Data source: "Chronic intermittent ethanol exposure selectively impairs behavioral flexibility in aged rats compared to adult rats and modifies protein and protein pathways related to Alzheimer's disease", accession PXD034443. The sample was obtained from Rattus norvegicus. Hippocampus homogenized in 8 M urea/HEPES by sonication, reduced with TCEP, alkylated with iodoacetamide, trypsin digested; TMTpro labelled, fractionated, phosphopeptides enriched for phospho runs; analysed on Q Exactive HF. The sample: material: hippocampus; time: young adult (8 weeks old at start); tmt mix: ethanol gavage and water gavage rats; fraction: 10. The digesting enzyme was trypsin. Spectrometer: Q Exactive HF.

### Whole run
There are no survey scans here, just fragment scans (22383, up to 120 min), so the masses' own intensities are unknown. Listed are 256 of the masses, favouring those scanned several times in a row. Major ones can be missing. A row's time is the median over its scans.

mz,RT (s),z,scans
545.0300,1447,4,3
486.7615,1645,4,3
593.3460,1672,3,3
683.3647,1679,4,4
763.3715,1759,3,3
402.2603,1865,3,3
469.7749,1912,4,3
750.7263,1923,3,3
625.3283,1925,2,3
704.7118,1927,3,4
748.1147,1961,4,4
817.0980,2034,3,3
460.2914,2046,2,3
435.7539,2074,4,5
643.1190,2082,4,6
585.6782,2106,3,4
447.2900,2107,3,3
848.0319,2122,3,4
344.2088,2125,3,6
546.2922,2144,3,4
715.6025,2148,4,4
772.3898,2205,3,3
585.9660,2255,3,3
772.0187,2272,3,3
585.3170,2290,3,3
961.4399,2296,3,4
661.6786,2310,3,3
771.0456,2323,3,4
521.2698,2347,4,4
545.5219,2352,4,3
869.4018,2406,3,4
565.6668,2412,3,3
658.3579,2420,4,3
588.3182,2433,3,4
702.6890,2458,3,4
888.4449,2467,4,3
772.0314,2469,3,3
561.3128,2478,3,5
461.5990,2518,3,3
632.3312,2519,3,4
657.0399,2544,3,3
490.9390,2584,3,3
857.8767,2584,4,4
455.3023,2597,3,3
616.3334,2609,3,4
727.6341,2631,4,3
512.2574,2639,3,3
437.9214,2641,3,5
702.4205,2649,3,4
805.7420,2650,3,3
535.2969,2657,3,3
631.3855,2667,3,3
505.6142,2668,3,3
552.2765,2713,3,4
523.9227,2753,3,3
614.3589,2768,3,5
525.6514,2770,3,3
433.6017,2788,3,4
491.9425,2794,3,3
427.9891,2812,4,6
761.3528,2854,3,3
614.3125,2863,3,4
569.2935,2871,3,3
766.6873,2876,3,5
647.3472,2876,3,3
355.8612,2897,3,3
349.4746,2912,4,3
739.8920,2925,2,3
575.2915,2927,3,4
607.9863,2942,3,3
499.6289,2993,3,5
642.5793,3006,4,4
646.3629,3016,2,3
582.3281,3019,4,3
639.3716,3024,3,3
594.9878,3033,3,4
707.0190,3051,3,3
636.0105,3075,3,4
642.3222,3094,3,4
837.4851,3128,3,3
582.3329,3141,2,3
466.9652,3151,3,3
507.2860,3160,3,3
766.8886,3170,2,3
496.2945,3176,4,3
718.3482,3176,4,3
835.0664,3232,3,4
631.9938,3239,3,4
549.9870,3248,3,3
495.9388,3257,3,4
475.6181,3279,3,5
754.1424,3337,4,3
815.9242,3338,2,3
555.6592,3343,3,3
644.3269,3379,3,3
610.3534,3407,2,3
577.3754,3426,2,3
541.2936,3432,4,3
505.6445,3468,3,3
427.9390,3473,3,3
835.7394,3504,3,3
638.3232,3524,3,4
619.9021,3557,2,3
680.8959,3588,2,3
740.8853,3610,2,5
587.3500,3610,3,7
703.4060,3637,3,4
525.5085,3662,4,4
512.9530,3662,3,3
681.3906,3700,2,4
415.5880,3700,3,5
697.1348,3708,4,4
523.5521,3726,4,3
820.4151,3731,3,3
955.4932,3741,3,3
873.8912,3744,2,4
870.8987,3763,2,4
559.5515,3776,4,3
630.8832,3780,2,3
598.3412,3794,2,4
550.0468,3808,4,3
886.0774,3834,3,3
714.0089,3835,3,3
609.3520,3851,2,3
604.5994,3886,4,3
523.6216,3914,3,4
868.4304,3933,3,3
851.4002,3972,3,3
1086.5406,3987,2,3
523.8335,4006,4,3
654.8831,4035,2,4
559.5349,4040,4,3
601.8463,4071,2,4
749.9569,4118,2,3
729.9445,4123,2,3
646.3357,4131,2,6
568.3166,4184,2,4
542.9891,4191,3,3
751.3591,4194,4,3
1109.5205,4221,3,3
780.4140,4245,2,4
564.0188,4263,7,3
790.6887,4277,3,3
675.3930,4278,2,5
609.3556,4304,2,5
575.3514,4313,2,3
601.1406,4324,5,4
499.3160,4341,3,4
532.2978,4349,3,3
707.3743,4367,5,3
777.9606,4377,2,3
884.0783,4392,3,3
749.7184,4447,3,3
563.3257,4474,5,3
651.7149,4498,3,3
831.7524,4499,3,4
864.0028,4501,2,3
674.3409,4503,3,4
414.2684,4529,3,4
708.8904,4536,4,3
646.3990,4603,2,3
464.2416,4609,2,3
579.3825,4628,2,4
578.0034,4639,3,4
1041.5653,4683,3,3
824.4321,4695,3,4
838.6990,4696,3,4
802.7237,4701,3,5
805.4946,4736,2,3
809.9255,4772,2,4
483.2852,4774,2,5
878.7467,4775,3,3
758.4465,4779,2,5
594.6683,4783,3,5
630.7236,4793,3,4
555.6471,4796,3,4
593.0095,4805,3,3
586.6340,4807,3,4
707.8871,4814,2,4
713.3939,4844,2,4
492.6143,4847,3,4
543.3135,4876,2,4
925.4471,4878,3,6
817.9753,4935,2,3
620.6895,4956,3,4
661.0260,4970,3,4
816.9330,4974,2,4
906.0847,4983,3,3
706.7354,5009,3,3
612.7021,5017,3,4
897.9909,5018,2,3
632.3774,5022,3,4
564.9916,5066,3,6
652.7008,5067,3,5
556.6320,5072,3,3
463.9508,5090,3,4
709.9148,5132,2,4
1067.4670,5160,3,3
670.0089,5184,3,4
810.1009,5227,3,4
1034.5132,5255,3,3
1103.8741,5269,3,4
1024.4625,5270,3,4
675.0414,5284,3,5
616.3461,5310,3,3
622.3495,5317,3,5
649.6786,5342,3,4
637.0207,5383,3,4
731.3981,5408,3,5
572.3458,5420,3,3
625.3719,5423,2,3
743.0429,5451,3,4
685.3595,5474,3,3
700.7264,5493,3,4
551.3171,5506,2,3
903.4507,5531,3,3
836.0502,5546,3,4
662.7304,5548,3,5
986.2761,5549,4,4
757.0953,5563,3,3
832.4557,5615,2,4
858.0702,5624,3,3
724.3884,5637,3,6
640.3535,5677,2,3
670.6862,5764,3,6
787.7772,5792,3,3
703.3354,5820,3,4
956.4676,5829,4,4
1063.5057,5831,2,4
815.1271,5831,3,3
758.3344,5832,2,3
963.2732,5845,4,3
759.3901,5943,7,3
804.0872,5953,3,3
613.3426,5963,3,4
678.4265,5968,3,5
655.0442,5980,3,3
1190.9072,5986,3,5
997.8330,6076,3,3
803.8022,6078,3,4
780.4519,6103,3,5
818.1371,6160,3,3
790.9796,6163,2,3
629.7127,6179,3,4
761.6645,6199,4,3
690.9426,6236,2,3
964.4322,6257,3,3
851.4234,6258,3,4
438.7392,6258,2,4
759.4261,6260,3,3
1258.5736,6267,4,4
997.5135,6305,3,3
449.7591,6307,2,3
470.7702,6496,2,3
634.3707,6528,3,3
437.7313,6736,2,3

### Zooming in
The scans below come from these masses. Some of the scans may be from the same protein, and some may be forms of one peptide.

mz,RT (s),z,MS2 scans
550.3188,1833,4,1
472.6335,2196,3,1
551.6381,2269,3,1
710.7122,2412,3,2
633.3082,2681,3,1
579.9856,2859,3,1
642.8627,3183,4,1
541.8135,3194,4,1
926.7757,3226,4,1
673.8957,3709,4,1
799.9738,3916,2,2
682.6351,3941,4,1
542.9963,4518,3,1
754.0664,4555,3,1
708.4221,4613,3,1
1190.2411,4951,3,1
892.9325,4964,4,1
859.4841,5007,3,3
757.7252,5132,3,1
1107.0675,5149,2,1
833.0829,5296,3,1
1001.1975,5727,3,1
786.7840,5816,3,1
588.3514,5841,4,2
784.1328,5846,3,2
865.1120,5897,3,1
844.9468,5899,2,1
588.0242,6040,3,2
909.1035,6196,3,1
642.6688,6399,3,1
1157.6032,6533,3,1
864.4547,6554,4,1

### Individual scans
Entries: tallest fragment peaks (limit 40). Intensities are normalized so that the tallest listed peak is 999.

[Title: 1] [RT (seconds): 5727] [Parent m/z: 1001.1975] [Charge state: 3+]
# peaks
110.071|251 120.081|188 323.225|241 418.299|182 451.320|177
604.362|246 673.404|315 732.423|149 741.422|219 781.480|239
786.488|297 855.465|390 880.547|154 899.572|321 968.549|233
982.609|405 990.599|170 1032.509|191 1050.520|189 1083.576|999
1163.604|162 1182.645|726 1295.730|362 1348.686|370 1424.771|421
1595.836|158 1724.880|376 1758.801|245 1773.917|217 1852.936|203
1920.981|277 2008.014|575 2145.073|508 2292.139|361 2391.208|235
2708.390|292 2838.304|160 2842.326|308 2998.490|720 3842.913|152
Match: (+304.21)-LLC(+57.02)SVIGGTDQAQWEDITGTTK(+304.21) 0.60
Protein: Ankyrin 1 (Ank1, A0A8I5ZJ94), if the peptide is right
Peak identities: b1 418.299 | y1 451.320 | b3-H2O 673.404 | b6 990.599 | b18 2292.139

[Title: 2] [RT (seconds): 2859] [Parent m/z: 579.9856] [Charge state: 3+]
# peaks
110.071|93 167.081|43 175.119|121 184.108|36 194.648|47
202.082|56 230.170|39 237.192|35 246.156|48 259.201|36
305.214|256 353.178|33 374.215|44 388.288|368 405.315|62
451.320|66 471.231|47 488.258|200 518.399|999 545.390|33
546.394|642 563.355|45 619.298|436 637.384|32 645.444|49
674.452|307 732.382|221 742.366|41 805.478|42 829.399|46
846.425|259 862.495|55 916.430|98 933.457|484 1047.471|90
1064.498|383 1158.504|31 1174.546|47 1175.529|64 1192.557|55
Match: K(+304.21)IQMSNLMNQAR 0.65; else (+304.21)-KIQMSNLMNQAR 0.30
The fragments leave the site open.
Protein: V-type proton ATPase subunit E 1 (Atp6v1e1, Q6PCU2)
Peak identities, assuming the first: y1 175.119 | int(SN) 202.082 | y2 246.156 | tag ion 305.214 | y3 374.215 | a1 405.315 | y4-NH3 471.231 | y4 488.258 | a2 518.399 | b2 546.394 | y5 619.298 | b3 674.452 | y6 732.382 | y7-NH3 829.399 | y7 846.425 | y8-NH3 916.430 | y8 933.457 | y9-NH3 1047.471 | y9 1064.498 | y10-H2O 1174.546 | y10-NH3 1175.529 | y10 1192.557

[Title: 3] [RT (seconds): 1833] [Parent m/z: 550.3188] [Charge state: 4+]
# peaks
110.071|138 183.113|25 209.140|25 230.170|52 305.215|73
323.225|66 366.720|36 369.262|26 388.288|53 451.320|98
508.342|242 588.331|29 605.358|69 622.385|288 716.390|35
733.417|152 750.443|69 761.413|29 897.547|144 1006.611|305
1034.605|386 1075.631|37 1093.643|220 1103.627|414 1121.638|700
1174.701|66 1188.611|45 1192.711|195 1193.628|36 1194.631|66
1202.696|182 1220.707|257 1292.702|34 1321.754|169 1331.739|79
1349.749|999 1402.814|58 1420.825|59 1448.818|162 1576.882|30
Match: (+304.21)-K(+304.21)C(+57.02)HSVEVQNGK(+304.21) 0.99
Protein: WD and tetratricopeptide repeats protein 1 (Wdtc1, A6ISW4)
Peak identities: Imm-H 110.071 | tag ion 305.215 | b1++ 369.262 | y1 451.320 | y2 508.342 | y3-NH3 605.358 | y3 622.385 | y4-NH3 733.417 | y4 750.443 | b2 897.547 | a3 1006.611 | b3 1034.605 | a4 1093.643 | b4-H2O 1103.627 | b4 1121.638 | a5 1192.711 | b5-H2O 1202.696 | b5 1220.707 | a6 1321.754 | b6-H2O 1331.739 | b6 1349.749 | a7 1420.825 | b7 1448.818 | b8 1576.882

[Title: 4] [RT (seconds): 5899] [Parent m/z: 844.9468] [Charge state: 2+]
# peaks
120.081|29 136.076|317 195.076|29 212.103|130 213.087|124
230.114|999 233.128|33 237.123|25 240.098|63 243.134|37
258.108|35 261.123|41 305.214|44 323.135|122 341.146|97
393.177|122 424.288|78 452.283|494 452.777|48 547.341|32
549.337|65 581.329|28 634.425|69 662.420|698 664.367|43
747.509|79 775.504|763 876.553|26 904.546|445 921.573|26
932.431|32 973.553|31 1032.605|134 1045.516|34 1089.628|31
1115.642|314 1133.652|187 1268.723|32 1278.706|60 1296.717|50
Match: (+304.21)-FPLIEQTYYPN 0.99
Protein: Synapsin-2 (Syn2, Q63537)
Peak identities: Imm-F 120.081 | Imm-Y 136.076 | y2-H2O 212.103 | y2-NH3 213.087 | y2 230.114 | int(YP-CO) 233.128 | int(EQ-H2O) 240.098 | int(IE) 243.134 | int(EQ) 258.108 | int(YP) 261.123 | tag ion 305.214 | y3 393.177 | a1 424.288 | b1 452.283 | b2 549.337 | int(PLIEQ) 581.329 | a3 634.425 | b3 662.420 | a4 747.509 | b4 775.504 | a5 876.553 | b5 904.546 | b6 1032.605 | b7-H2O 1115.642 | b7 1133.652 | a8 1268.723 | b8-H2O 1278.706 | b8 1296.717

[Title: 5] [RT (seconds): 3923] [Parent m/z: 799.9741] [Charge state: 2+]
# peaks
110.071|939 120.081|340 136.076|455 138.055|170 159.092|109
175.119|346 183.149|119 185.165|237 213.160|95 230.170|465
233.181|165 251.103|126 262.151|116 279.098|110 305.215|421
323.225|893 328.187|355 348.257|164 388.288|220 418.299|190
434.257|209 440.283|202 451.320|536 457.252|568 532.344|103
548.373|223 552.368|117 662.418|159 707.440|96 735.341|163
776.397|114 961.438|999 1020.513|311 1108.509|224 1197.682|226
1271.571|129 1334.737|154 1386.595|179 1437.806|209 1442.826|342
Match: (+304.21)-AALFENTPK(+304.21) 0.70
Protein: Phosphorylase b kinase gamma catalytic chain, skeletal muscle/heart isoform (Phkg1, P13286), if the peptide is right
Peak identities: Imm-F 120.081 | tag ion 305.215 | a1 348.257 | y1 451.320 | y2 548.373 | b4 707.440

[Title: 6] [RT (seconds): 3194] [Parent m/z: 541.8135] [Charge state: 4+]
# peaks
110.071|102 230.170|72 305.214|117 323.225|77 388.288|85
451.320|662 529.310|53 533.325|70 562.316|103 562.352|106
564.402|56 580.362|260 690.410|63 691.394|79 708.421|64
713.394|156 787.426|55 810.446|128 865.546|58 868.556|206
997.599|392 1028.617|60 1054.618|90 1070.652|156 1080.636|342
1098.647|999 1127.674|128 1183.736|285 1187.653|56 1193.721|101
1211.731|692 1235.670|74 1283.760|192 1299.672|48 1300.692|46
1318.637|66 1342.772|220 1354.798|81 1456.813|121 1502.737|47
Match: (+304.21)-MK(+304.21)ETIMNQEK(+304.21) 0.99
Protein: Transcription factor BTF3 (Btf3, A6I541)
Peak identities: tag ion 305.214 | y1 451.320 | y2-H2O 562.352 | y2 580.362 | y3-H2O 690.410 | y3-NH3 691.394 | y3 708.421 | b2 868.556 | b3 997.599 | a4 1070.652 | b4-H2O 1080.636 | b4 1098.647 | a5 1183.736 | b5-H2O 1193.721 | b5 1211.731 | b6 1342.772 | b7 1456.813

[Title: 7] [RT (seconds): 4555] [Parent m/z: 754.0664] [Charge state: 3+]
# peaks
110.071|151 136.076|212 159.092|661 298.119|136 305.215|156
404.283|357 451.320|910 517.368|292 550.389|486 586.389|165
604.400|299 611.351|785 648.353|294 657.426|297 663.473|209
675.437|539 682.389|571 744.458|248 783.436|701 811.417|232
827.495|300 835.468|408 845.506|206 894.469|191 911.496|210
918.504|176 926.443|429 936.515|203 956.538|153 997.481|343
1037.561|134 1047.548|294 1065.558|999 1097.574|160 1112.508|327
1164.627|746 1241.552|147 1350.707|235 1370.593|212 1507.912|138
Match: (+304.21)-VEDYDADEEVQLVK(+304.21) 0.99
Protein: Basal cell adhesion molecule (Bcam, Q9ESS6)
Peak identities: Imm-Y 136.076 | tag ion 305.215 | b1 404.283 | y1 451.320 | y2 550.389 | b3 648.353 | y3 663.473 | b4 811.417 | b5 926.443 | b6 997.481 | b7 1112.508 | b8 1241.552 | b9 1370.593

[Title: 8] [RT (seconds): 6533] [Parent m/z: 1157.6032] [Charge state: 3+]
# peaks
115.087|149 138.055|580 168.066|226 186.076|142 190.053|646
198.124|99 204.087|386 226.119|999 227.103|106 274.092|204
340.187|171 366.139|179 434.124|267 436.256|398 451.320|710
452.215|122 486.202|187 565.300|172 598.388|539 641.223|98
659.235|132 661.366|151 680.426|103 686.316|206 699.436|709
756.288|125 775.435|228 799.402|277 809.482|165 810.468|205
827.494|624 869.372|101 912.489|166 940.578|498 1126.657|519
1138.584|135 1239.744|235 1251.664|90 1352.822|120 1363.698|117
Match: (+42.01)-M(+15.99)EDPQPLPQPELPLC(+57.02)DSLIIWLQTFK(+304.21) 0.99
Protein: Hook microtubule-tethering protein 1 (AABR07049299.1, D4A241)
Peak identities: b1 190.053 | int(PQ-CO) 198.124 | int(PQ) 226.119 | int(PE) 227.103 | int(PEL) 340.187 | b3 434.124 | int(PQPL) 436.256 | y1 451.320 | int(PQPE) 452.215 | int(PLC(+57.02)D) 486.202 | int(PQPEL) 565.300 | y2 598.388 | b5-H2O 641.223 | b5 659.235 | int(PQPLPQ) 661.366 | int(PLC(+57.02)DSL) 686.316 | y3 699.436 | b6 756.288 | y4-H2O 809.482 | y4-NH3 810.468 | y4 827.494 | b7 869.372 | y5 940.578 | y6 1126.657 | y7 1239.744 | y8 1352.822

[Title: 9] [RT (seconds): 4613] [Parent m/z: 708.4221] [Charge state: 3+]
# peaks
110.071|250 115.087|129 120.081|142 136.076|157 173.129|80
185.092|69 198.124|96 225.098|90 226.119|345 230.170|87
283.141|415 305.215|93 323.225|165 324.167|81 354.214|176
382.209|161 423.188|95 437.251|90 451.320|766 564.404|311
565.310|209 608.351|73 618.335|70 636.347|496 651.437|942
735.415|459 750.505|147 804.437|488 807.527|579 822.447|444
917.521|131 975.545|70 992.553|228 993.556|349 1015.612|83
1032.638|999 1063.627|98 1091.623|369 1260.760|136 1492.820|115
Match: HSVLGAAVSIGVPQGVSLK(+304.21) 0.99
Protein: DnaJ homolog subfamily C member 11 (Dnajc11, A6IUF7)
Peak identities: Imm-H 110.071 | int(PQ-CO) 198.124 | b2 225.098 | int(PQ) 226.119 | int(PQG) 283.141 | tag ion 305.215 | b3 324.167 | int(GVPQ) 382.209 | b4 437.251 | y1 451.320 | y2 564.404 | b6 565.310 | a7 608.351 | b7-H2O 618.335 | b7 636.347 | y3 651.437 | b8 735.415 | y4 750.505 | b9-H2O 804.437 | y5 807.527 | b9 822.447 | b10-H2O 917.521 | b11 992.553 | y7-NH3 1015.612 | y7 1032.638 | a12 1063.627 | b12 1091.623

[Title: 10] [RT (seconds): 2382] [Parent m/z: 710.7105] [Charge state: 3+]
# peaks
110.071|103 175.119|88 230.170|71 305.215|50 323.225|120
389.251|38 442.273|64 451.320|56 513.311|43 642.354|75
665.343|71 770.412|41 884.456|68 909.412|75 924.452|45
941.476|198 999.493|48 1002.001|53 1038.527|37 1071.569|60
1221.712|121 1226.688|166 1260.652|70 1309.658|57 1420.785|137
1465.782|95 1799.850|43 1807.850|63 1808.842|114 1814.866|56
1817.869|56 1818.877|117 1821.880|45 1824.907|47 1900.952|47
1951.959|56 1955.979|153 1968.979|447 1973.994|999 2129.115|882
Match: (+304.21)-SSAN(+0.98)EDEAK(+304.21)AETIR 0.60
Protein: Synapsin-2 (Syn2, Q63537), if the peptide is right
Peak identities: y1 175.119 | tag ion 305.215 | y3 389.251 | b4 665.343 | b6 909.412 | y8 1221.712 | y10 1465.782 | b12-H2O 1824.907

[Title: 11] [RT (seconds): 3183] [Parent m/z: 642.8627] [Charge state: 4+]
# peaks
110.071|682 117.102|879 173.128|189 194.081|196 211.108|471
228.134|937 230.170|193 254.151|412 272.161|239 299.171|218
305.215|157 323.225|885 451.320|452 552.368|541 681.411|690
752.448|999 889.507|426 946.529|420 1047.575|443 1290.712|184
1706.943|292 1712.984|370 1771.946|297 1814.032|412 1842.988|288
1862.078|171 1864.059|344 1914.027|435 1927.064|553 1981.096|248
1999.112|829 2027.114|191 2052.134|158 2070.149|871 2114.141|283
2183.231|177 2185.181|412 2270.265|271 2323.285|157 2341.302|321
Match: (+304.21)-VQASLAANTFTITGHAETK(+304.21) 0.90
Protein: Transcription factor BTF3 (Btf3, A6I541)
Peak identities: Imm-H 110.071 | int(ASL-H2O) 254.151 | int(ASL) 272.161 | tag ion 305.215 | y1 451.320 | y2 552.368 | y3 681.411 | y4 752.448 | y5 889.507 | y6 946.529 | y7 1047.575 | b10-NH3 1290.712

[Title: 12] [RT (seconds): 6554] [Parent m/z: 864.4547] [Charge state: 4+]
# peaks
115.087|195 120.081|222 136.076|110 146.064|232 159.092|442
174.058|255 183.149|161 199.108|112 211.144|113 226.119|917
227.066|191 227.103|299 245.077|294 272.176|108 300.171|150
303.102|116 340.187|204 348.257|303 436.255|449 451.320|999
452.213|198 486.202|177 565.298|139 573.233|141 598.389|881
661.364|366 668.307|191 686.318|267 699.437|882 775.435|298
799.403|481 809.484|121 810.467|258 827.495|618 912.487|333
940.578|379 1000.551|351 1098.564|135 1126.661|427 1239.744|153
Compared with scan 8, this peptide measures about 16.00 Da lighter. Recurring here: that scan's y1, y2, y3, y4, y5, y6 and y7. Moved by the same mass: scan 8's b1 to 174.058.
Match: (+42.01)-MEDPQPLPQPELPLC(+57.02)DSLIIWLQTFK(+304.21) 0.90
Protein: Hook microtubule-tethering protein 1 (AABR07049299.1, D4A241)
Peak identities: Imm-F 120.081 | a1 146.064 | Imm-W 159.092 | b1 174.058 | int(PL-CO) 183.149 | int(PE-CO) 199.108 | int(PL) 211.144 | int(PQ) 226.119 | int(ED-H2O) 227.066 | int(PE) 227.103 | int(ED) 245.077 | int(IW-CO) 272.176 | int(IW) 300.171 | b2 303.102 | int(PEL) 340.187 | int(PQPL) 436.255 | y1 451.320 | int(PQPE) 452.213 | int(PLC(+57.02)D) 486.202 | int(PQPEL) 565.298 | int(PLC(+57.02)DS) 573.233 | y2 598.389 | int(PQPLPQ) 661.364 | int(PLC(+57.02)DSL) 686.318 | y3 699.437 | y4-H2O 809.484 | y4-NH3 810.467 | y4 827.495 | y5 940.578 | y6 1126.661 | y7 1239.744

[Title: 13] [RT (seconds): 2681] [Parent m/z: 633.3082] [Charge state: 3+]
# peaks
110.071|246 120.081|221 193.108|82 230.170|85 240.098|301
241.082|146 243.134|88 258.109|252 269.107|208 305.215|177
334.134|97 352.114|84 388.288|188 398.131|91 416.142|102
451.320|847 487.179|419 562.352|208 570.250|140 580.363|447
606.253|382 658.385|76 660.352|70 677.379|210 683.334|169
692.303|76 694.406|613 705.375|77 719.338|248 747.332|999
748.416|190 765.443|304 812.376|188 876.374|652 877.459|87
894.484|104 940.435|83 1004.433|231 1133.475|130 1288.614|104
Match: HMM(+15.99)AFIEQEANEK(+304.21) 0.95
Protein: V-type proton ATPase subunit E 1 (Atp6v1e1, Q6PCU2)
Peak identities: Imm-H 110.071 | Imm-F 120.081 | int(EQ-H2O) 240.098 | int(IE) 243.134 | int(EQ) 258.109 | b2 269.107 | tag ion 305.215 | b3-H2O 398.131 | b3 416.142 | y1 451.320 | b4 487.179 | y2-H2O 562.352 | b5-CH4SO 570.250 | y2 580.363 | y3-NH3 677.379 | b6-CH4SO 683.334 | y3 694.406 | a6 719.338 | b6 747.332 | y4-NH3 748.416 | y4 765.443 | b7-CH4SO 812.376 | b7 876.374 | y5-NH3 877.459 | y5 894.484 | b8-CH4SO 940.435 | b8 1004.433 | b9 1133.475

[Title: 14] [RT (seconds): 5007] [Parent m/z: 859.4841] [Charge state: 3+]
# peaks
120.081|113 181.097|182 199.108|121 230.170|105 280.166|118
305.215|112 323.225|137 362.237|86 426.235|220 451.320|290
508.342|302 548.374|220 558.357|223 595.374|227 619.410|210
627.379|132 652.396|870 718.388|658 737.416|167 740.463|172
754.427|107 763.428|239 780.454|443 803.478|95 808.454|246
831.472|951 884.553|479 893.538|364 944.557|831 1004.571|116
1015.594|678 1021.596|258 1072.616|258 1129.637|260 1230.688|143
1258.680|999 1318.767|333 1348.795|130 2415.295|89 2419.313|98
Match: (+304.21)-GPVC(+57.02)LLAGGEPTVQLQGSGK(+304.21) 0.99
Protein: Glycerate kinase (Glyctk, Q0VGK3)
Peak identities: int(PT-H2O) 181.097 | int(PT) 199.108 | tag ion 305.215 | b1 362.237 | int(PTVQ) 426.235 | y1 451.320 | y2 508.342 | b3 558.357 | y3 595.374 | y4 652.396 | b4 718.388 | y5-NH3 763.428 | y5 780.454 | a5 803.478 | b5 831.472 | y6 893.538 | b6 944.557 | y7-NH3 1004.571 | b7 1015.594 | y7 1021.596 | b8 1072.616 | b9 1129.637 | a10 1230.688 | b10 1258.680 | y10 1318.767

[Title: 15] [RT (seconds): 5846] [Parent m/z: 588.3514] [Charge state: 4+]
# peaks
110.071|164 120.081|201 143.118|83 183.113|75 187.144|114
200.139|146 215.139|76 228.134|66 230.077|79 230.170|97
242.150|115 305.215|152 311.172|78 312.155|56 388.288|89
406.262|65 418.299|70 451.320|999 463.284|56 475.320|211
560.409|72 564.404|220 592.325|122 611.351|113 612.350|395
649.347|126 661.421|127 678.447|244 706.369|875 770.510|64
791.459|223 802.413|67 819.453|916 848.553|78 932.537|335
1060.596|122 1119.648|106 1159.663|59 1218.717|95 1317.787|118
Match: (+304.21)-TGEGGLLQVTLEGINLK(+304.21) 0.99
Protein: MAP kinase-activating death domain protein (Madd, O08873)
Peak identities: int(TL-CO) 187.144 | int(QV-CO) 200.139 | int(TL) 215.139 | int(QV) 228.134 | int(LQ) 242.150 | tag ion 305.215 | b1 406.262 | y1 451.320 | b2 463.284 | y2 564.404 | b3 592.325 | b4 649.347 | y3-NH3 661.421 | y3 678.447 | b5 706.369 | a6 791.459 | b6 819.453 | y5 848.553 | b7 932.537 | b8 1060.596 | b9 1159.663

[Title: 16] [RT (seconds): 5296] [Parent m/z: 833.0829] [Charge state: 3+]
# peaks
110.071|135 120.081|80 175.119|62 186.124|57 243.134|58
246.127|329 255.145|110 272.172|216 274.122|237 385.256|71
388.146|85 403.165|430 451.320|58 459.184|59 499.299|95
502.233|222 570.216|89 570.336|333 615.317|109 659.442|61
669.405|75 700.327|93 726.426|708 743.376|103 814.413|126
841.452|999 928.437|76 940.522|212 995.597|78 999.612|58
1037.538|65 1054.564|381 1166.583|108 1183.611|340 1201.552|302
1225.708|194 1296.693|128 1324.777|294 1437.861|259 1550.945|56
Match: C(+57.02)LEVLQASDNALENVDGVANLPR 0.99
Protein: Geranylgeranyl transferase type-2 subunit alpha (Rabggta, Q08602)
Peak identities: y1 175.119 | int(LE) 243.134 | a2 246.127 | y2-NH3 255.145 | y2 272.172 | b2 274.122 | y3 385.256 | int(ASDN) 388.146 | b3 403.165 | y4 499.299 | b4 502.233 | y5 570.336 | b5 615.317 | y6 669.405 | y7 726.426 | b6 743.376 | b7 814.413 | y8 841.452 | y9 940.522 | y10-NH3 1037.538 | y10 1054.564 | y11-NH3 1166.583 | y11 1183.611 | b11 1201.552 | y12 1296.693

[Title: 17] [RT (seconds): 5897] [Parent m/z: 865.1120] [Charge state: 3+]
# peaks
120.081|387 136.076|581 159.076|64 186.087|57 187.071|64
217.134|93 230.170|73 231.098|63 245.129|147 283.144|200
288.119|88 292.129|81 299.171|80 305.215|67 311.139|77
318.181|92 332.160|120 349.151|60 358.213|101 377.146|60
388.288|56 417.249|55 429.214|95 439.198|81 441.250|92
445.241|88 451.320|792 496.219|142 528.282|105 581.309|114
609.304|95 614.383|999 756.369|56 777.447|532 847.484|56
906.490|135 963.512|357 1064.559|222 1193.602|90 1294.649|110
Match: FYQGIFVSPFLTETGEYYK(+304.21) 0.99
Protein: Cullin 2 (Cul2, D4A0H4)
Peak identities: Imm-F 120.081 | Imm-Y 136.076 | int(TG) 159.076 | int(QG) 186.087 | int(GE) 187.071 | int(PF-CO) 217.134 | int(TE) 231.098 | int(PF) 245.129 | a2 283.144 | int(ETG) 288.119 | int(YQ) 292.129 | int(QGI) 299.171 | tag ion 305.215 | b2 311.139 | int(GIF) 318.181 | int(SPF) 332.160 | int(YQG) 349.151 | int(PFL) 358.213 | int(GIFV) 417.249 | b3 439.198 | int(SPFL) 445.241 | y1 451.320 | b4 496.219 | a5 581.309 | b5 609.304 | y2 614.383 | b6 756.369 | y3 777.447 | y4 906.490 | y5 963.512 | y6 1064.559 | y7 1193.602 | y8 1294.649

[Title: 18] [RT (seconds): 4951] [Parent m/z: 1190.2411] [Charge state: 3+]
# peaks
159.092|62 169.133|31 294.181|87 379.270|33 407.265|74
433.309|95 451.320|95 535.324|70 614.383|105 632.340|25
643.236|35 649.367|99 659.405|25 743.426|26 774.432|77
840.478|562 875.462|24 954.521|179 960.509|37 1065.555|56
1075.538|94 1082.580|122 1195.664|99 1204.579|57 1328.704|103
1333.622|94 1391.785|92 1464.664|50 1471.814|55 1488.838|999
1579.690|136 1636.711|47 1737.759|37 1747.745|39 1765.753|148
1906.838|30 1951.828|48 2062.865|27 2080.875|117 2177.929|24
Match: K(+304.21)PEDWDEEMDGEWEPPVIQNPEYK(+304.21) 0.95
Protein: Calreticulin (Calr, P18418)
Peak identities: Imm-W 159.092 | int(PPV) 294.181 | int(PPVI) 407.265 | y1-H2O 433.309 | y1 451.320 | int(PPVIQ) 535.324 | y2 614.383 | int(PEDWD) 643.236 | int(PPVIQN) 649.367 | b3 659.405 | y3 743.426 | b4 774.432 | y4 840.478 | y5 954.521 | b5 960.509 | y6-NH3 1065.555 | b6 1075.538 | y6 1082.580 | y7 1195.664 | b7 1204.579 | b8 1333.622 | y9 1391.785 | b9 1464.664 | y10-NH3 1471.814 | y10 1488.838 | b10 1579.690 | b11 1636.711 | a12 1737.759 | b12-H2O 1747.745 | b12 1765.753 | b13 1951.828 | b14-H2O 2062.865 | b14 2080.875 | b15 2177.929

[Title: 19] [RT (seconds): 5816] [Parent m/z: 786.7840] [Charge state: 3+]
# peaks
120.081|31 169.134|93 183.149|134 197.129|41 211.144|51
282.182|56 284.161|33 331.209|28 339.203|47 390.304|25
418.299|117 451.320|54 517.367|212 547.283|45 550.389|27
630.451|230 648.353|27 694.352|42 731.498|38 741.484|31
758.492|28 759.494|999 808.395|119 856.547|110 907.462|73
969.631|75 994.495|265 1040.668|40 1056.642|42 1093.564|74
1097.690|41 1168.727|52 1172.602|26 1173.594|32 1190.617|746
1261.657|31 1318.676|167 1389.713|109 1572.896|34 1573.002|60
Match: (+304.21)-LVLEPIAGAPVSVNFSEVGR 0.99
Protein: Rap associating with DIL domain (Radil, A0A8I5ZWZ1)
Peak identities: Imm-F 120.081 | int(PV-CO) 169.134 | int(PI-CO) 183.149 | int(PV) 197.129 | int(PI) 211.144 | int(PIA) 282.182 | int(PVS) 284.161 | y3 331.209 | int(PIAG) 339.203 | a1 390.304 | b1 418.299 | b2 517.367 | y5 547.283 | b3 630.451 | y6 694.352 | a4 731.498 | b4-H2O 741.484 | b4 759.494 | y7 808.395 | b5 856.547 | y8 907.462 | b6 969.631 | y9 994.495 | b7 1040.668 | y10 1093.564 | b8 1097.690 | b9 1168.727 | y11-H2O 1172.602 | y11-NH3 1173.594 | y11 1190.617 | y12 1261.657 | y13 1318.676 | y14 1389.713

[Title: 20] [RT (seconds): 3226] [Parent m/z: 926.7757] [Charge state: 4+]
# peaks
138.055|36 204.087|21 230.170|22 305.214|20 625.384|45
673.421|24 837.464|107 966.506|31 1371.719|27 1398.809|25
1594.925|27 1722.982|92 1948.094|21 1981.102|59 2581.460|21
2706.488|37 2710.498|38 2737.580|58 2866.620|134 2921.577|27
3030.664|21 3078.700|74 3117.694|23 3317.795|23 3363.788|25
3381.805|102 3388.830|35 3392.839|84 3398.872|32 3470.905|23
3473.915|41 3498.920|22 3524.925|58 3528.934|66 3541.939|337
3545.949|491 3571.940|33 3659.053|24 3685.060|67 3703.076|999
Match: (+304.21)-PALSPQRPLTTQQPQSGTLK(+304.21)EPDSSK(+304.21) 0.90
Protein: Synapsin-2 (Syn2, Q63537)
Peak identities: tag ion 305.214 | y3 625.384 | b4 673.421 | y5 837.464 | y6 966.506 | y7 1398.809 | b12 1594.925 | b13 1722.982 | b15 1948.094

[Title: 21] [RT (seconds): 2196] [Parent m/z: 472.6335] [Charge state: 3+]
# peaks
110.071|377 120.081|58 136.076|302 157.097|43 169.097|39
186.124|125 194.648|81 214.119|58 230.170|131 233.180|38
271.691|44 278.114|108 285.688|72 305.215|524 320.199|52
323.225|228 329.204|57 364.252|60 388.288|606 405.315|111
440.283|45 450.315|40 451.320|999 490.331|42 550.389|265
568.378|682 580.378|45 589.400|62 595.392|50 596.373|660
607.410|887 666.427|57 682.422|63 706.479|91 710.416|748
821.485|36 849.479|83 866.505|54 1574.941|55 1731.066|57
Match: K(+304.21)YNVGVK(+304.21) 0.80; else (+304.21)-KYNVGVK(+304.21) 0.10
The fragments leave the site open.
Protein: Isocitrate dehydrogenase [NADP] cytoplasmic (Idh1, P41562)
Peak identities, assuming the first: Imm-Y 136.076 | int(VG) 157.097 | int(NV-CO) 186.124 | int(NV) 214.119 | int(YN) 278.114 | tag ion 305.215 | a1 405.315 | y1 451.320 | y2 550.389 | a2 568.378 | y3-H2O 589.400 | b2 596.373 | y3 607.410 | a3 682.422 | y4 706.479 | b3 710.416 | b5-NH3 849.479 | b5 866.505

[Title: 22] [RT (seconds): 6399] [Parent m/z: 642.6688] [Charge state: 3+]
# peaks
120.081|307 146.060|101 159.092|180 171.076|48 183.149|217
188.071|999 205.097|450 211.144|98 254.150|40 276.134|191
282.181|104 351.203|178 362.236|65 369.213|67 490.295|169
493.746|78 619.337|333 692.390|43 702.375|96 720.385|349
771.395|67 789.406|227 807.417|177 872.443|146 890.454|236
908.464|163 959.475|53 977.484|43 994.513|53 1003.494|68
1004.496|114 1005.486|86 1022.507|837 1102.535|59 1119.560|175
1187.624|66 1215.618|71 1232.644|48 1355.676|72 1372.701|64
Match: (+304.21)-GQETSTNPIASIFAW 0.99
Protein: Isocitrate dehydrogenase [NADP] cytoplasmic (Idh1, P41562)
Peak identities: Imm-F 120.081 | Imm-W 159.092 | int(PI-CO) 183.149 | y1 205.097 | int(PI) 211.144 | y2 276.134 | int(PIA) 282.181 | b1 362.236 | int(PIAS) 369.213 | b2 490.295 | b3 619.337 | a4 692.390 | b4-H2O 702.375 | b4 720.385 | b5-H2O 789.406 | b5 807.417 | b6-H2O 890.454 | b6 908.464 | a7 994.513 | b7-H2O 1004.496 | b7-NH3 1005.486 | b7 1022.507 | b8-NH3 1102.535 | b8 1119.560 | b9-NH3 1215.618 | b9 1232.644 | b11-H2O 1372.701

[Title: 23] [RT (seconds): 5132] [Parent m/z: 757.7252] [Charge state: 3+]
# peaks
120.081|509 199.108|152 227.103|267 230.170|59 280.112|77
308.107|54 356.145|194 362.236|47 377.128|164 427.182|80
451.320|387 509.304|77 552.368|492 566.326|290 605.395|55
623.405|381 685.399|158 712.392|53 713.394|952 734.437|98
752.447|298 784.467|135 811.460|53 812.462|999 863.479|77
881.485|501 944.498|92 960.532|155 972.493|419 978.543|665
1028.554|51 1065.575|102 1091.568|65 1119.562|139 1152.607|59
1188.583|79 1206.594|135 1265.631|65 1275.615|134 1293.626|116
Match: (+304.21)-GFGFVC(+57.02)FSSPEEATK(+304.21) 0.99
Protein: Polyadenylate-binding protein 1 (Pabpc1, Q9EPH8)
Peak identities: Imm-F 120.081 | int(PE-CO) 199.108 | int(PE) 227.103 | int(C(+57.02)F-CO) 280.112 | int(C(+57.02)F) 308.107 | int(PEE) 356.145 | b1 362.236 | int(PEEA) 427.182 | y1 451.320 | b2 509.304 | y2 552.368 | b3 566.326 | y3-H2O 605.395 | y3 623.405 | a4 685.399 | b4 713.394 | y4-H2O 734.437 | y4 752.447 | a5 784.467 | b5 812.462 | y5-H2O 863.479 | y5 881.485 | a6 944.498 | y6-H2O 960.532 | b6 972.493 | y6 978.543 | y7 1065.575 | a7 1091.568 | b7 1119.562 | y8 1152.607 | b8-H2O 1188.583 | b8 1206.594 | a9 1265.631 | b9-H2O 1275.615 | b9 1293.626

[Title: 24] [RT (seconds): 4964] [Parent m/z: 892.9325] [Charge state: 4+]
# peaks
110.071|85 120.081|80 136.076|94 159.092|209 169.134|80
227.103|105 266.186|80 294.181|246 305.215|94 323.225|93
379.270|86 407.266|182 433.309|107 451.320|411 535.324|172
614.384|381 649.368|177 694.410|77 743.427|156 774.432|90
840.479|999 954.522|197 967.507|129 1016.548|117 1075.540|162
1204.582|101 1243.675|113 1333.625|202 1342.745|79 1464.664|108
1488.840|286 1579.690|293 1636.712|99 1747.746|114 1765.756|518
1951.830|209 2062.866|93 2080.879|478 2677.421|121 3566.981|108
Same neutral mass as scan 18, in a different charge state and at about the same time. A modification may sit on another residue here, which would move the fragments between the two sites. Shared peaks include scan 18's b13, b14, y1, y2, y3, y4, y5 and y10.
Match: (+304.21)-KPEDWDEEMDGEWEPPVIQNPEYK(+304.21) 0.75; else K(+304.21)PEDWDEEMDGEWEPPVIQNPEYK(+304.21) 0.20
The fragments leave the site open.
Protein: Calreticulin (Calr, P18418)
Peak identities, assuming the first: Imm-Y 136.076 | Imm-W 159.092 | int(PE) 227.103 | int(PPV) 294.181 | tag ion 305.215 | int(PPVI) 407.266 | b1 433.309 | y1 451.320 | int(PPVIQ) 535.324 | y2 614.384 | int(PPVIQN) 649.368 | y3 743.427 | b4 774.432 | y4 840.479 | y5 954.522 | b6 1075.540 | b7 1204.582 | b8 1333.625 | b9 1464.664 | y10 1488.840 | b10 1579.690 | b11 1636.712 | b12-H2O 1747.746 | b12 1765.756 | b13 1951.830 | b14-H2O 2062.866 | b14 2080.879

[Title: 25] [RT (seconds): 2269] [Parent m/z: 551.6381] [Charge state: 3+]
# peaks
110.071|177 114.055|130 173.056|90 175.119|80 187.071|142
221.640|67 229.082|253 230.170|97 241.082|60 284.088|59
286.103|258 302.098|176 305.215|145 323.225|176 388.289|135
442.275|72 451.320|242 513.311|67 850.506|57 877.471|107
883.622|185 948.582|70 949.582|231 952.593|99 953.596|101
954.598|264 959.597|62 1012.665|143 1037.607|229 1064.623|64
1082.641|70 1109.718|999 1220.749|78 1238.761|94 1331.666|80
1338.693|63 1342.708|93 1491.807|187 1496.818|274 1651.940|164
Match: (+42.01)-ADGEEPEK(+304.21)K(+304.21) 0.99
Protein: NEDD8-activating enzyme E1 catalytic subunit (Uba3, Q99MI7)
Peak identities: b1 114.055 | b2 229.082 | int(DGE-H2O) 284.088 | b3 286.103 | int(DGE) 302.098 | tag ion 305.215 | y1 451.320 | y2 883.622 | y3 1012.665 | y4 1109.718 | y5-H2O 1220.749 | y5 1238.761

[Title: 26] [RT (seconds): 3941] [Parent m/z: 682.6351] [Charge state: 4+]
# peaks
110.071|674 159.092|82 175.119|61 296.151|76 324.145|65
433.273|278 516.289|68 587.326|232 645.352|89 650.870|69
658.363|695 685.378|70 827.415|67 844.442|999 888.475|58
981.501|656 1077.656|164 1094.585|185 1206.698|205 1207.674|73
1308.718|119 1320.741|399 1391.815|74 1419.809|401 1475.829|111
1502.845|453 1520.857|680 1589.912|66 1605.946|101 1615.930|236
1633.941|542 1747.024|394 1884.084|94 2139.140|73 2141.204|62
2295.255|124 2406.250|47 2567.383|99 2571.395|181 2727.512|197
Match: (+304.21)-QPDK(+304.21)ENVTLLHWAAINNR 0.99
Protein: Palmitoyltransferase ZDHHC17 (Zdhhc17, E9PTT0)
Peak identities: Imm-H 110.071 | Imm-W 159.092 | y1 175.119 | int(HW-CO) 296.151 | int(HW) 324.145 | b1 433.273 | y4 516.289 | y5 587.326 | b3 645.352 | y6 658.363 | y7-NH3 827.415 | y7 844.442 | int(PDK(+304.21)EN) 888.475 | y8 981.501 | b4 1077.656 | y9 1094.585 | b5 1206.698 | y10 1207.674 | y11 1308.718 | b6 1320.741 | a7 1391.815 | b7 1419.809 | b8-H2O 1502.845 | b8 1520.857 | a9 1605.946 | b9-H2O 1615.930 | b9 1633.941 | b10 1747.024 | b11 1884.084 | b13 2141.204 | y17 2295.255 | parent 2727.512

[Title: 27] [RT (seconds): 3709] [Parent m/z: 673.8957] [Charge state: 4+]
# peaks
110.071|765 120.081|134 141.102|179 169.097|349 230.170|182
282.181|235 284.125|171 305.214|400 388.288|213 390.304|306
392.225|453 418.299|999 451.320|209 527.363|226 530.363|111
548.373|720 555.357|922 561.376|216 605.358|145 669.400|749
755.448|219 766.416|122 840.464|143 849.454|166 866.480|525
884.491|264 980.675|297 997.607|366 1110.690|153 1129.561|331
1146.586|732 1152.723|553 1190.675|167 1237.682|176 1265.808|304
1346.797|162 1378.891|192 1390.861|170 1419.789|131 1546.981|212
Match: (+304.21)-IHNNTFDPALIGDK(+304.21)PK(+304.21) 0.99
Protein: MAP kinase-activating death domain protein (Madd, O08873)
Peak identities: Imm-H 110.071 | Imm-F 120.081 | int(PA-CO) 141.102 | int(PA) 169.097 | int(PAL) 282.181 | int(DPA) 284.125 | tag ion 305.214 | a1 390.304 | b4++ 392.225 | b1 418.299 | y1 451.320 | a2 527.363 | y2-H2O 530.363 | y2 548.373 | b2 555.357 | int(GDK(+304.21)) 605.358 | b3 669.400 | b4-NH3 766.416 | b5-H2O 866.480 | b5 884.491 | y3 980.675 | b7-NH3 1129.561 | b7 1146.586 | y5 1152.723 | y6 1265.808 | y7 1378.891 | y9 1546.981

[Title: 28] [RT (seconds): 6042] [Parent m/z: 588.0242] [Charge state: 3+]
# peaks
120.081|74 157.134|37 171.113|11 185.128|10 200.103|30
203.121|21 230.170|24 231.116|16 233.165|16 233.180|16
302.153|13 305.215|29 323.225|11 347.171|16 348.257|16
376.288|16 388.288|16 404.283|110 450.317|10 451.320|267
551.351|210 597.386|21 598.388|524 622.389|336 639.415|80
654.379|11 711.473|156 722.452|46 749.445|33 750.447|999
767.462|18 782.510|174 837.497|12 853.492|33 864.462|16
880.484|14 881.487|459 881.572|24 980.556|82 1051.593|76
Match: (+304.21)-VFAQMVAIFK(+304.21) 0.99
Protein: Synapsin-2 (Syn2, Q63537)
Peak identities: Imm-F 120.081 | int(AI-CO) 157.134 | int(VA) 171.113 | int(AI) 185.128 | int(AQ) 200.103 | int(MV-CO) 203.121 | int(MV) 231.116 | int(MVA) 302.153 | tag ion 305.215 | int(FAQ) 347.171 | a1 376.288 | b1 404.283 | y1 451.320 | b2 551.351 | y2 598.388 | b3 622.389 | y3 711.473 | a4 722.452 | b4 750.447 | y4 782.510 | a5 853.492 | b5-NH3 864.462 | b5 881.487 | y5 881.572 | b6 980.556 | b7 1051.593

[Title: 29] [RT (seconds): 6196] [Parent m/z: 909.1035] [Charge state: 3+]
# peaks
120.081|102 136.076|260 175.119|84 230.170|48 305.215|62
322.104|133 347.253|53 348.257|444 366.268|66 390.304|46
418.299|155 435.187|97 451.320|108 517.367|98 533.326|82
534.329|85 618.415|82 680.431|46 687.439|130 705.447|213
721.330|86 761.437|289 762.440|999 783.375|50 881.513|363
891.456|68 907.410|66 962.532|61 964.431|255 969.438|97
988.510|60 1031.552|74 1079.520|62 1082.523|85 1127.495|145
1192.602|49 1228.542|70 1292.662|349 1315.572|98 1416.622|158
Match: (+304.21)-IFEVM(+15.99)DC(+57.02)SMPLIGEHQVEDR 0.55; else (+304.21)-IFEVMDC(+57.02)SM(+15.99)PLIGEHQVEDR 0.30
The fragments leave the site open.
Protein: Synapsin-2 (Syn2, Q63537)
Peak identities, assuming the first: Imm-F 120.081 | y1 175.119 | tag ion 305.215 | a1 390.304 | b1 418.299 | y6 783.375 | y8 969.438 | y9 1082.523 | y11 1292.662

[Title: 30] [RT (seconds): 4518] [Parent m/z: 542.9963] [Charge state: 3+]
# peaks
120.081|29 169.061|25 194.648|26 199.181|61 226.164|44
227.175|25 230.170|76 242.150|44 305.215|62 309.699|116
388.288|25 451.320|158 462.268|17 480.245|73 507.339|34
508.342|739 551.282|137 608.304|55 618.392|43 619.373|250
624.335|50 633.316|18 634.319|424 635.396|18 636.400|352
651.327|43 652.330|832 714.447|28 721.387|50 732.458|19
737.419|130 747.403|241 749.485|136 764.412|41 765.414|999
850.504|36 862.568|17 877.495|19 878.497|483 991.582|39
Match: (+304.21)-MESLLAGIGK(+304.21) 0.35; else (+304.21)-MELSLAGIGK(+304.21) 0.25
The order of two neighbouring residues is in doubt.
Peak identities, assuming the first: int(LL-CO) 199.181 | y1++ 226.164 | int(LL) 227.175 | int(LAG) 242.150 | tag ion 305.215 | y1 451.320 | y2 508.342 | a3 624.335 | b3-H2O 634.319 | b3 652.330 | y5-NH3 732.458 | a4 737.419 | b4-H2O 747.403 | y5 749.485 | b4 765.414 | a5 850.504 | y6 862.568 | b5 878.497

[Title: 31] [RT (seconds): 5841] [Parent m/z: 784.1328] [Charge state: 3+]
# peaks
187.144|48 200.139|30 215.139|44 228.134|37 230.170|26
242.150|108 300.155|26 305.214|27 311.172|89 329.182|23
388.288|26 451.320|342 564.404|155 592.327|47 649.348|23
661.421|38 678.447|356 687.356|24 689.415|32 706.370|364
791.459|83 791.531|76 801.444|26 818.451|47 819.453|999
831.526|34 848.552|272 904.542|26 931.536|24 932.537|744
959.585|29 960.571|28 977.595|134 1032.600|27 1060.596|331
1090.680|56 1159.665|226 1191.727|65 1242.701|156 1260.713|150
The same neutral mass as scan 15, in a different charge state and at about the same time. Shared peaks include scan 15's b6, b7, b8, b9, y1, y2, y3 and y5.
Match: (+304.21)-TGEGGLLQVTLEGINLK(+304.21) 0.99
Protein: MAP kinase-activating death domain protein (Madd, O08873)
Peak identities: int(TL-CO) 187.144 | int(QV-CO) 200.139 | int(TL) 215.139 | int(QV) 228.134 | int(LQ) 242.150 | int(LEG) 300.155 | tag ion 305.214 | int(QVT-H2O) 311.172 | int(QVT) 329.182 | y1 451.320 | y2 564.404 | b3 592.327 | b4 649.348 | y3-NH3 661.421 | y3 678.447 | b5 706.370 | a6 791.459 | y4 791.531 | b6-H2O 801.444 | b6 819.453 | y5-NH3 831.526 | y5 848.552 | a7 904.542 | b7 932.537 | y6-H2O 959.585 | y6-NH3 960.571 | y6 977.595 | a8 1032.600 | b8 1060.596 | y7 1090.680 | b9 1159.665 | y8 1191.727 | b10-H2O 1242.701 | b10 1260.713

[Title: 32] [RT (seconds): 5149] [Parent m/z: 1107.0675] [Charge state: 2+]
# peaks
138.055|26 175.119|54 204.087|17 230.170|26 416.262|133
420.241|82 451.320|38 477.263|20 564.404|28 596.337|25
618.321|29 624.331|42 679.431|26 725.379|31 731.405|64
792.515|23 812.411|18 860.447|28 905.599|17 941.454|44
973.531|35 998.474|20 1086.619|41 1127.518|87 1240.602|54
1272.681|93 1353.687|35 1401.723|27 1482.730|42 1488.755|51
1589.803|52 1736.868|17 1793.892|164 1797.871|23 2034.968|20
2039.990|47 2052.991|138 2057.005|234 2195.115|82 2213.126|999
Match: (+304.21)-DGFTSEGEILEISDIQR 0.99
Protein: IgLON family member 5 (Iglon5, A0ABK0LA63)
Peak identities: y1 175.119 | y3 416.262 | b1 420.241 | b2 477.263 | a3 596.337 | y5 618.321 | b3 624.331 | b4 725.379 | y6 731.405 | b5 812.411 | y7 860.447 | b6 941.454 | y8 973.531 | b7 998.474 | y9 1086.619 | b8 1127.518 | b9 1240.602 | y11 1272.681 | b10 1353.687 | y12 1401.723 | b11 1482.730 | y13 1488.755 | y14 1589.803 | y15 1736.868 | y16 1793.892 | b14 1797.871 | parent 2213.126

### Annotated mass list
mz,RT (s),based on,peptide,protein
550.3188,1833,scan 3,(+304.21)-K(+304.21)C(+57.02)HSVEVQNGK(+304.21),Wdtc1
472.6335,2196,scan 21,K(+304.21)YNVGVK(+304.21) (site uncertain),Idh1
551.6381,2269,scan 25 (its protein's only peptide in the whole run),(+42.01)-ADGEEPEK(+304.21)K(+304.21),Uba3 (rests on one peptide)
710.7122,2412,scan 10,(+304.21)-SSAN(+0.98)EDEAK(+304.21)AETIR (uncertain),"Syn2, if the peptide is right"
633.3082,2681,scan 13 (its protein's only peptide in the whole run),HMM(+15.99)AFIEQEANEK(+304.21),Atp6v1e1 (rests on one peptide)
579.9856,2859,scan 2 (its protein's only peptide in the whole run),K(+304.21)IQMSNLMNQAR (site uncertain),Atp6v1e1 (rests on one peptide)
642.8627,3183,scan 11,(+304.21)-VQASLAANTFTITGHAETK(+304.21),Btf3
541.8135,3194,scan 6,(+304.21)-MK(+304.21)ETIMNQEK(+304.21),Btf3
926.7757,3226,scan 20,(+304.21)-PALSPQRPLTTQQPQSGTLK(+304.21)EPDSSK(+304.21),Syn2
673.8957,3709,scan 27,(+304.21)-IHNNTFDPALIGDK(+304.21)PK(+304.21),Madd
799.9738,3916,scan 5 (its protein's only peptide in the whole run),(+304.21)-AALFENTPK(+304.21) (uncertain),"Phkg1, if the peptide is right (rests on one peptide)"
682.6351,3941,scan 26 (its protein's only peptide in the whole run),(+304.21)-QPDK(+304.21)ENVTLLHWAAINNR,Zdhhc17 (rests on one peptide)
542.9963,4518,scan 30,(+304.21)-MESLLAGIGK(+304.21) (only a guess),-
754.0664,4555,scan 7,(+304.21)-VEDYDADEEVQLVK(+304.21),Bcam
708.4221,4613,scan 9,HSVLGAAVSIGVPQGVSLK(+304.21),Dnajc11
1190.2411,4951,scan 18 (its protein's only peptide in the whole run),K(+304.21)PEDWDEEMDGEWEPPVIQNPEYK(+304.21),Calr (rests on one peptide)
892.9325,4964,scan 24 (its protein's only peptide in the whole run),(+304.21)-KPEDWDEEMDGEWEPPVIQNPEYK(+304.21) (site uncertain),Calr (rests on one peptide)
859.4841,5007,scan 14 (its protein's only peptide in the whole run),(+304.21)-GPVC(+57.02)LLAGGEPTVQLQGSGK(+304.21),Glyctk (rests on one peptide)
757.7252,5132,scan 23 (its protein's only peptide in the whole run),(+304.21)-GFGFVC(+57.02)FSSPEEATK(+304.21),Pabpc1 (rests on one peptide)
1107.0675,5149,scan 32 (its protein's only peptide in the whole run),(+304.21)-DGFTSEGEILEISDIQR,Iglon5 (rests on one peptide)
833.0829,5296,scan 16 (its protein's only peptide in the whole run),C(+57.02)LEVLQASDNALENVDGVANLPR,Rabggta (rests on one peptide)
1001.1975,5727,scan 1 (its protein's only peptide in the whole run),(+304.21)-LLC(+57.02)SVIGGTDQAQWEDITGTTK(+304.21) (uncertain),"Ank1, if the peptide is right (rests on one peptide)"
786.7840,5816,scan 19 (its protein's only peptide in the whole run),(+304.21)-LVLEPIAGAPVSVNFSEVGR,Radil (rests on one peptide)
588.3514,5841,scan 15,(+304.21)-TGEGGLLQVTLEGINLK(+304.21),Madd
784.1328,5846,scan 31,(+304.21)-TGEGGLLQVTLEGINLK(+304.21),Madd
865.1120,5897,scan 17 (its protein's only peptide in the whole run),FYQGIFVSPFLTETGEYYK(+304.21),Cul2 (rests on one peptide)
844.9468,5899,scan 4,(+304.21)-FPLIEQTYYPN,Syn2
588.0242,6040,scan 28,(+304.21)-VFAQMVAIFK(+304.21),Syn2
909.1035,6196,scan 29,(+304.21)-IFEVM(+15.99)DC(+57.02)SMPLIGEHQVEDR (site uncertain),Syn2
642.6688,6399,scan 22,(+304.21)-GQETSTNPIASIFAW,Idh1
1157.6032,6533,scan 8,(+42.01)-M(+15.99)EDPQPLPQPELPLC(+57.02)DSLIIWLQTFK(+304.21),Hook microtubule-tethering protein 1 (D4A241)
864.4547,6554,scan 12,(+42.01)-MEDPQPLPQPELPLC(+57.02)DSLIIWLQTFK(+304.21),Hook microtubule-tethering protein 1 (D4A241)

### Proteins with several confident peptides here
- Scans 2 and 13: 2 peptides of V-type proton ATPase subunit E 1 (Atp6v1e1, Q6PCU2). These scans cover residues 14-26 and 69-80 of its 226 residues.
- Scans 4, 20, 28 and 29: 4 peptides of Synapsin-2 (Syn2, Q63537). These scans cover residues 229-238, 245-255, 385-404 and 423-448 of its 586 residues. Scan 10 may belong here too.
- Scans 6 and 11: 2 peptides of Transcription factor BTF3 (Btf3, A6I541). These scans cover residues 45-54 and 123-141 of its 206 residues.
- Scans 15, 27 and 31: 2 peptides of MAP kinase-activating death domain protein (Madd, O08873). These scans cover residues 565-580 and 1508-1524 of its 1602 residues.
- Scans 21 and 22: 2 peptides of Isocitrate dehydrogenase [NADP] cytoplasmic (Idh1, P41562). These scans cover residues 66-72 and 322-336 of its 414 residues.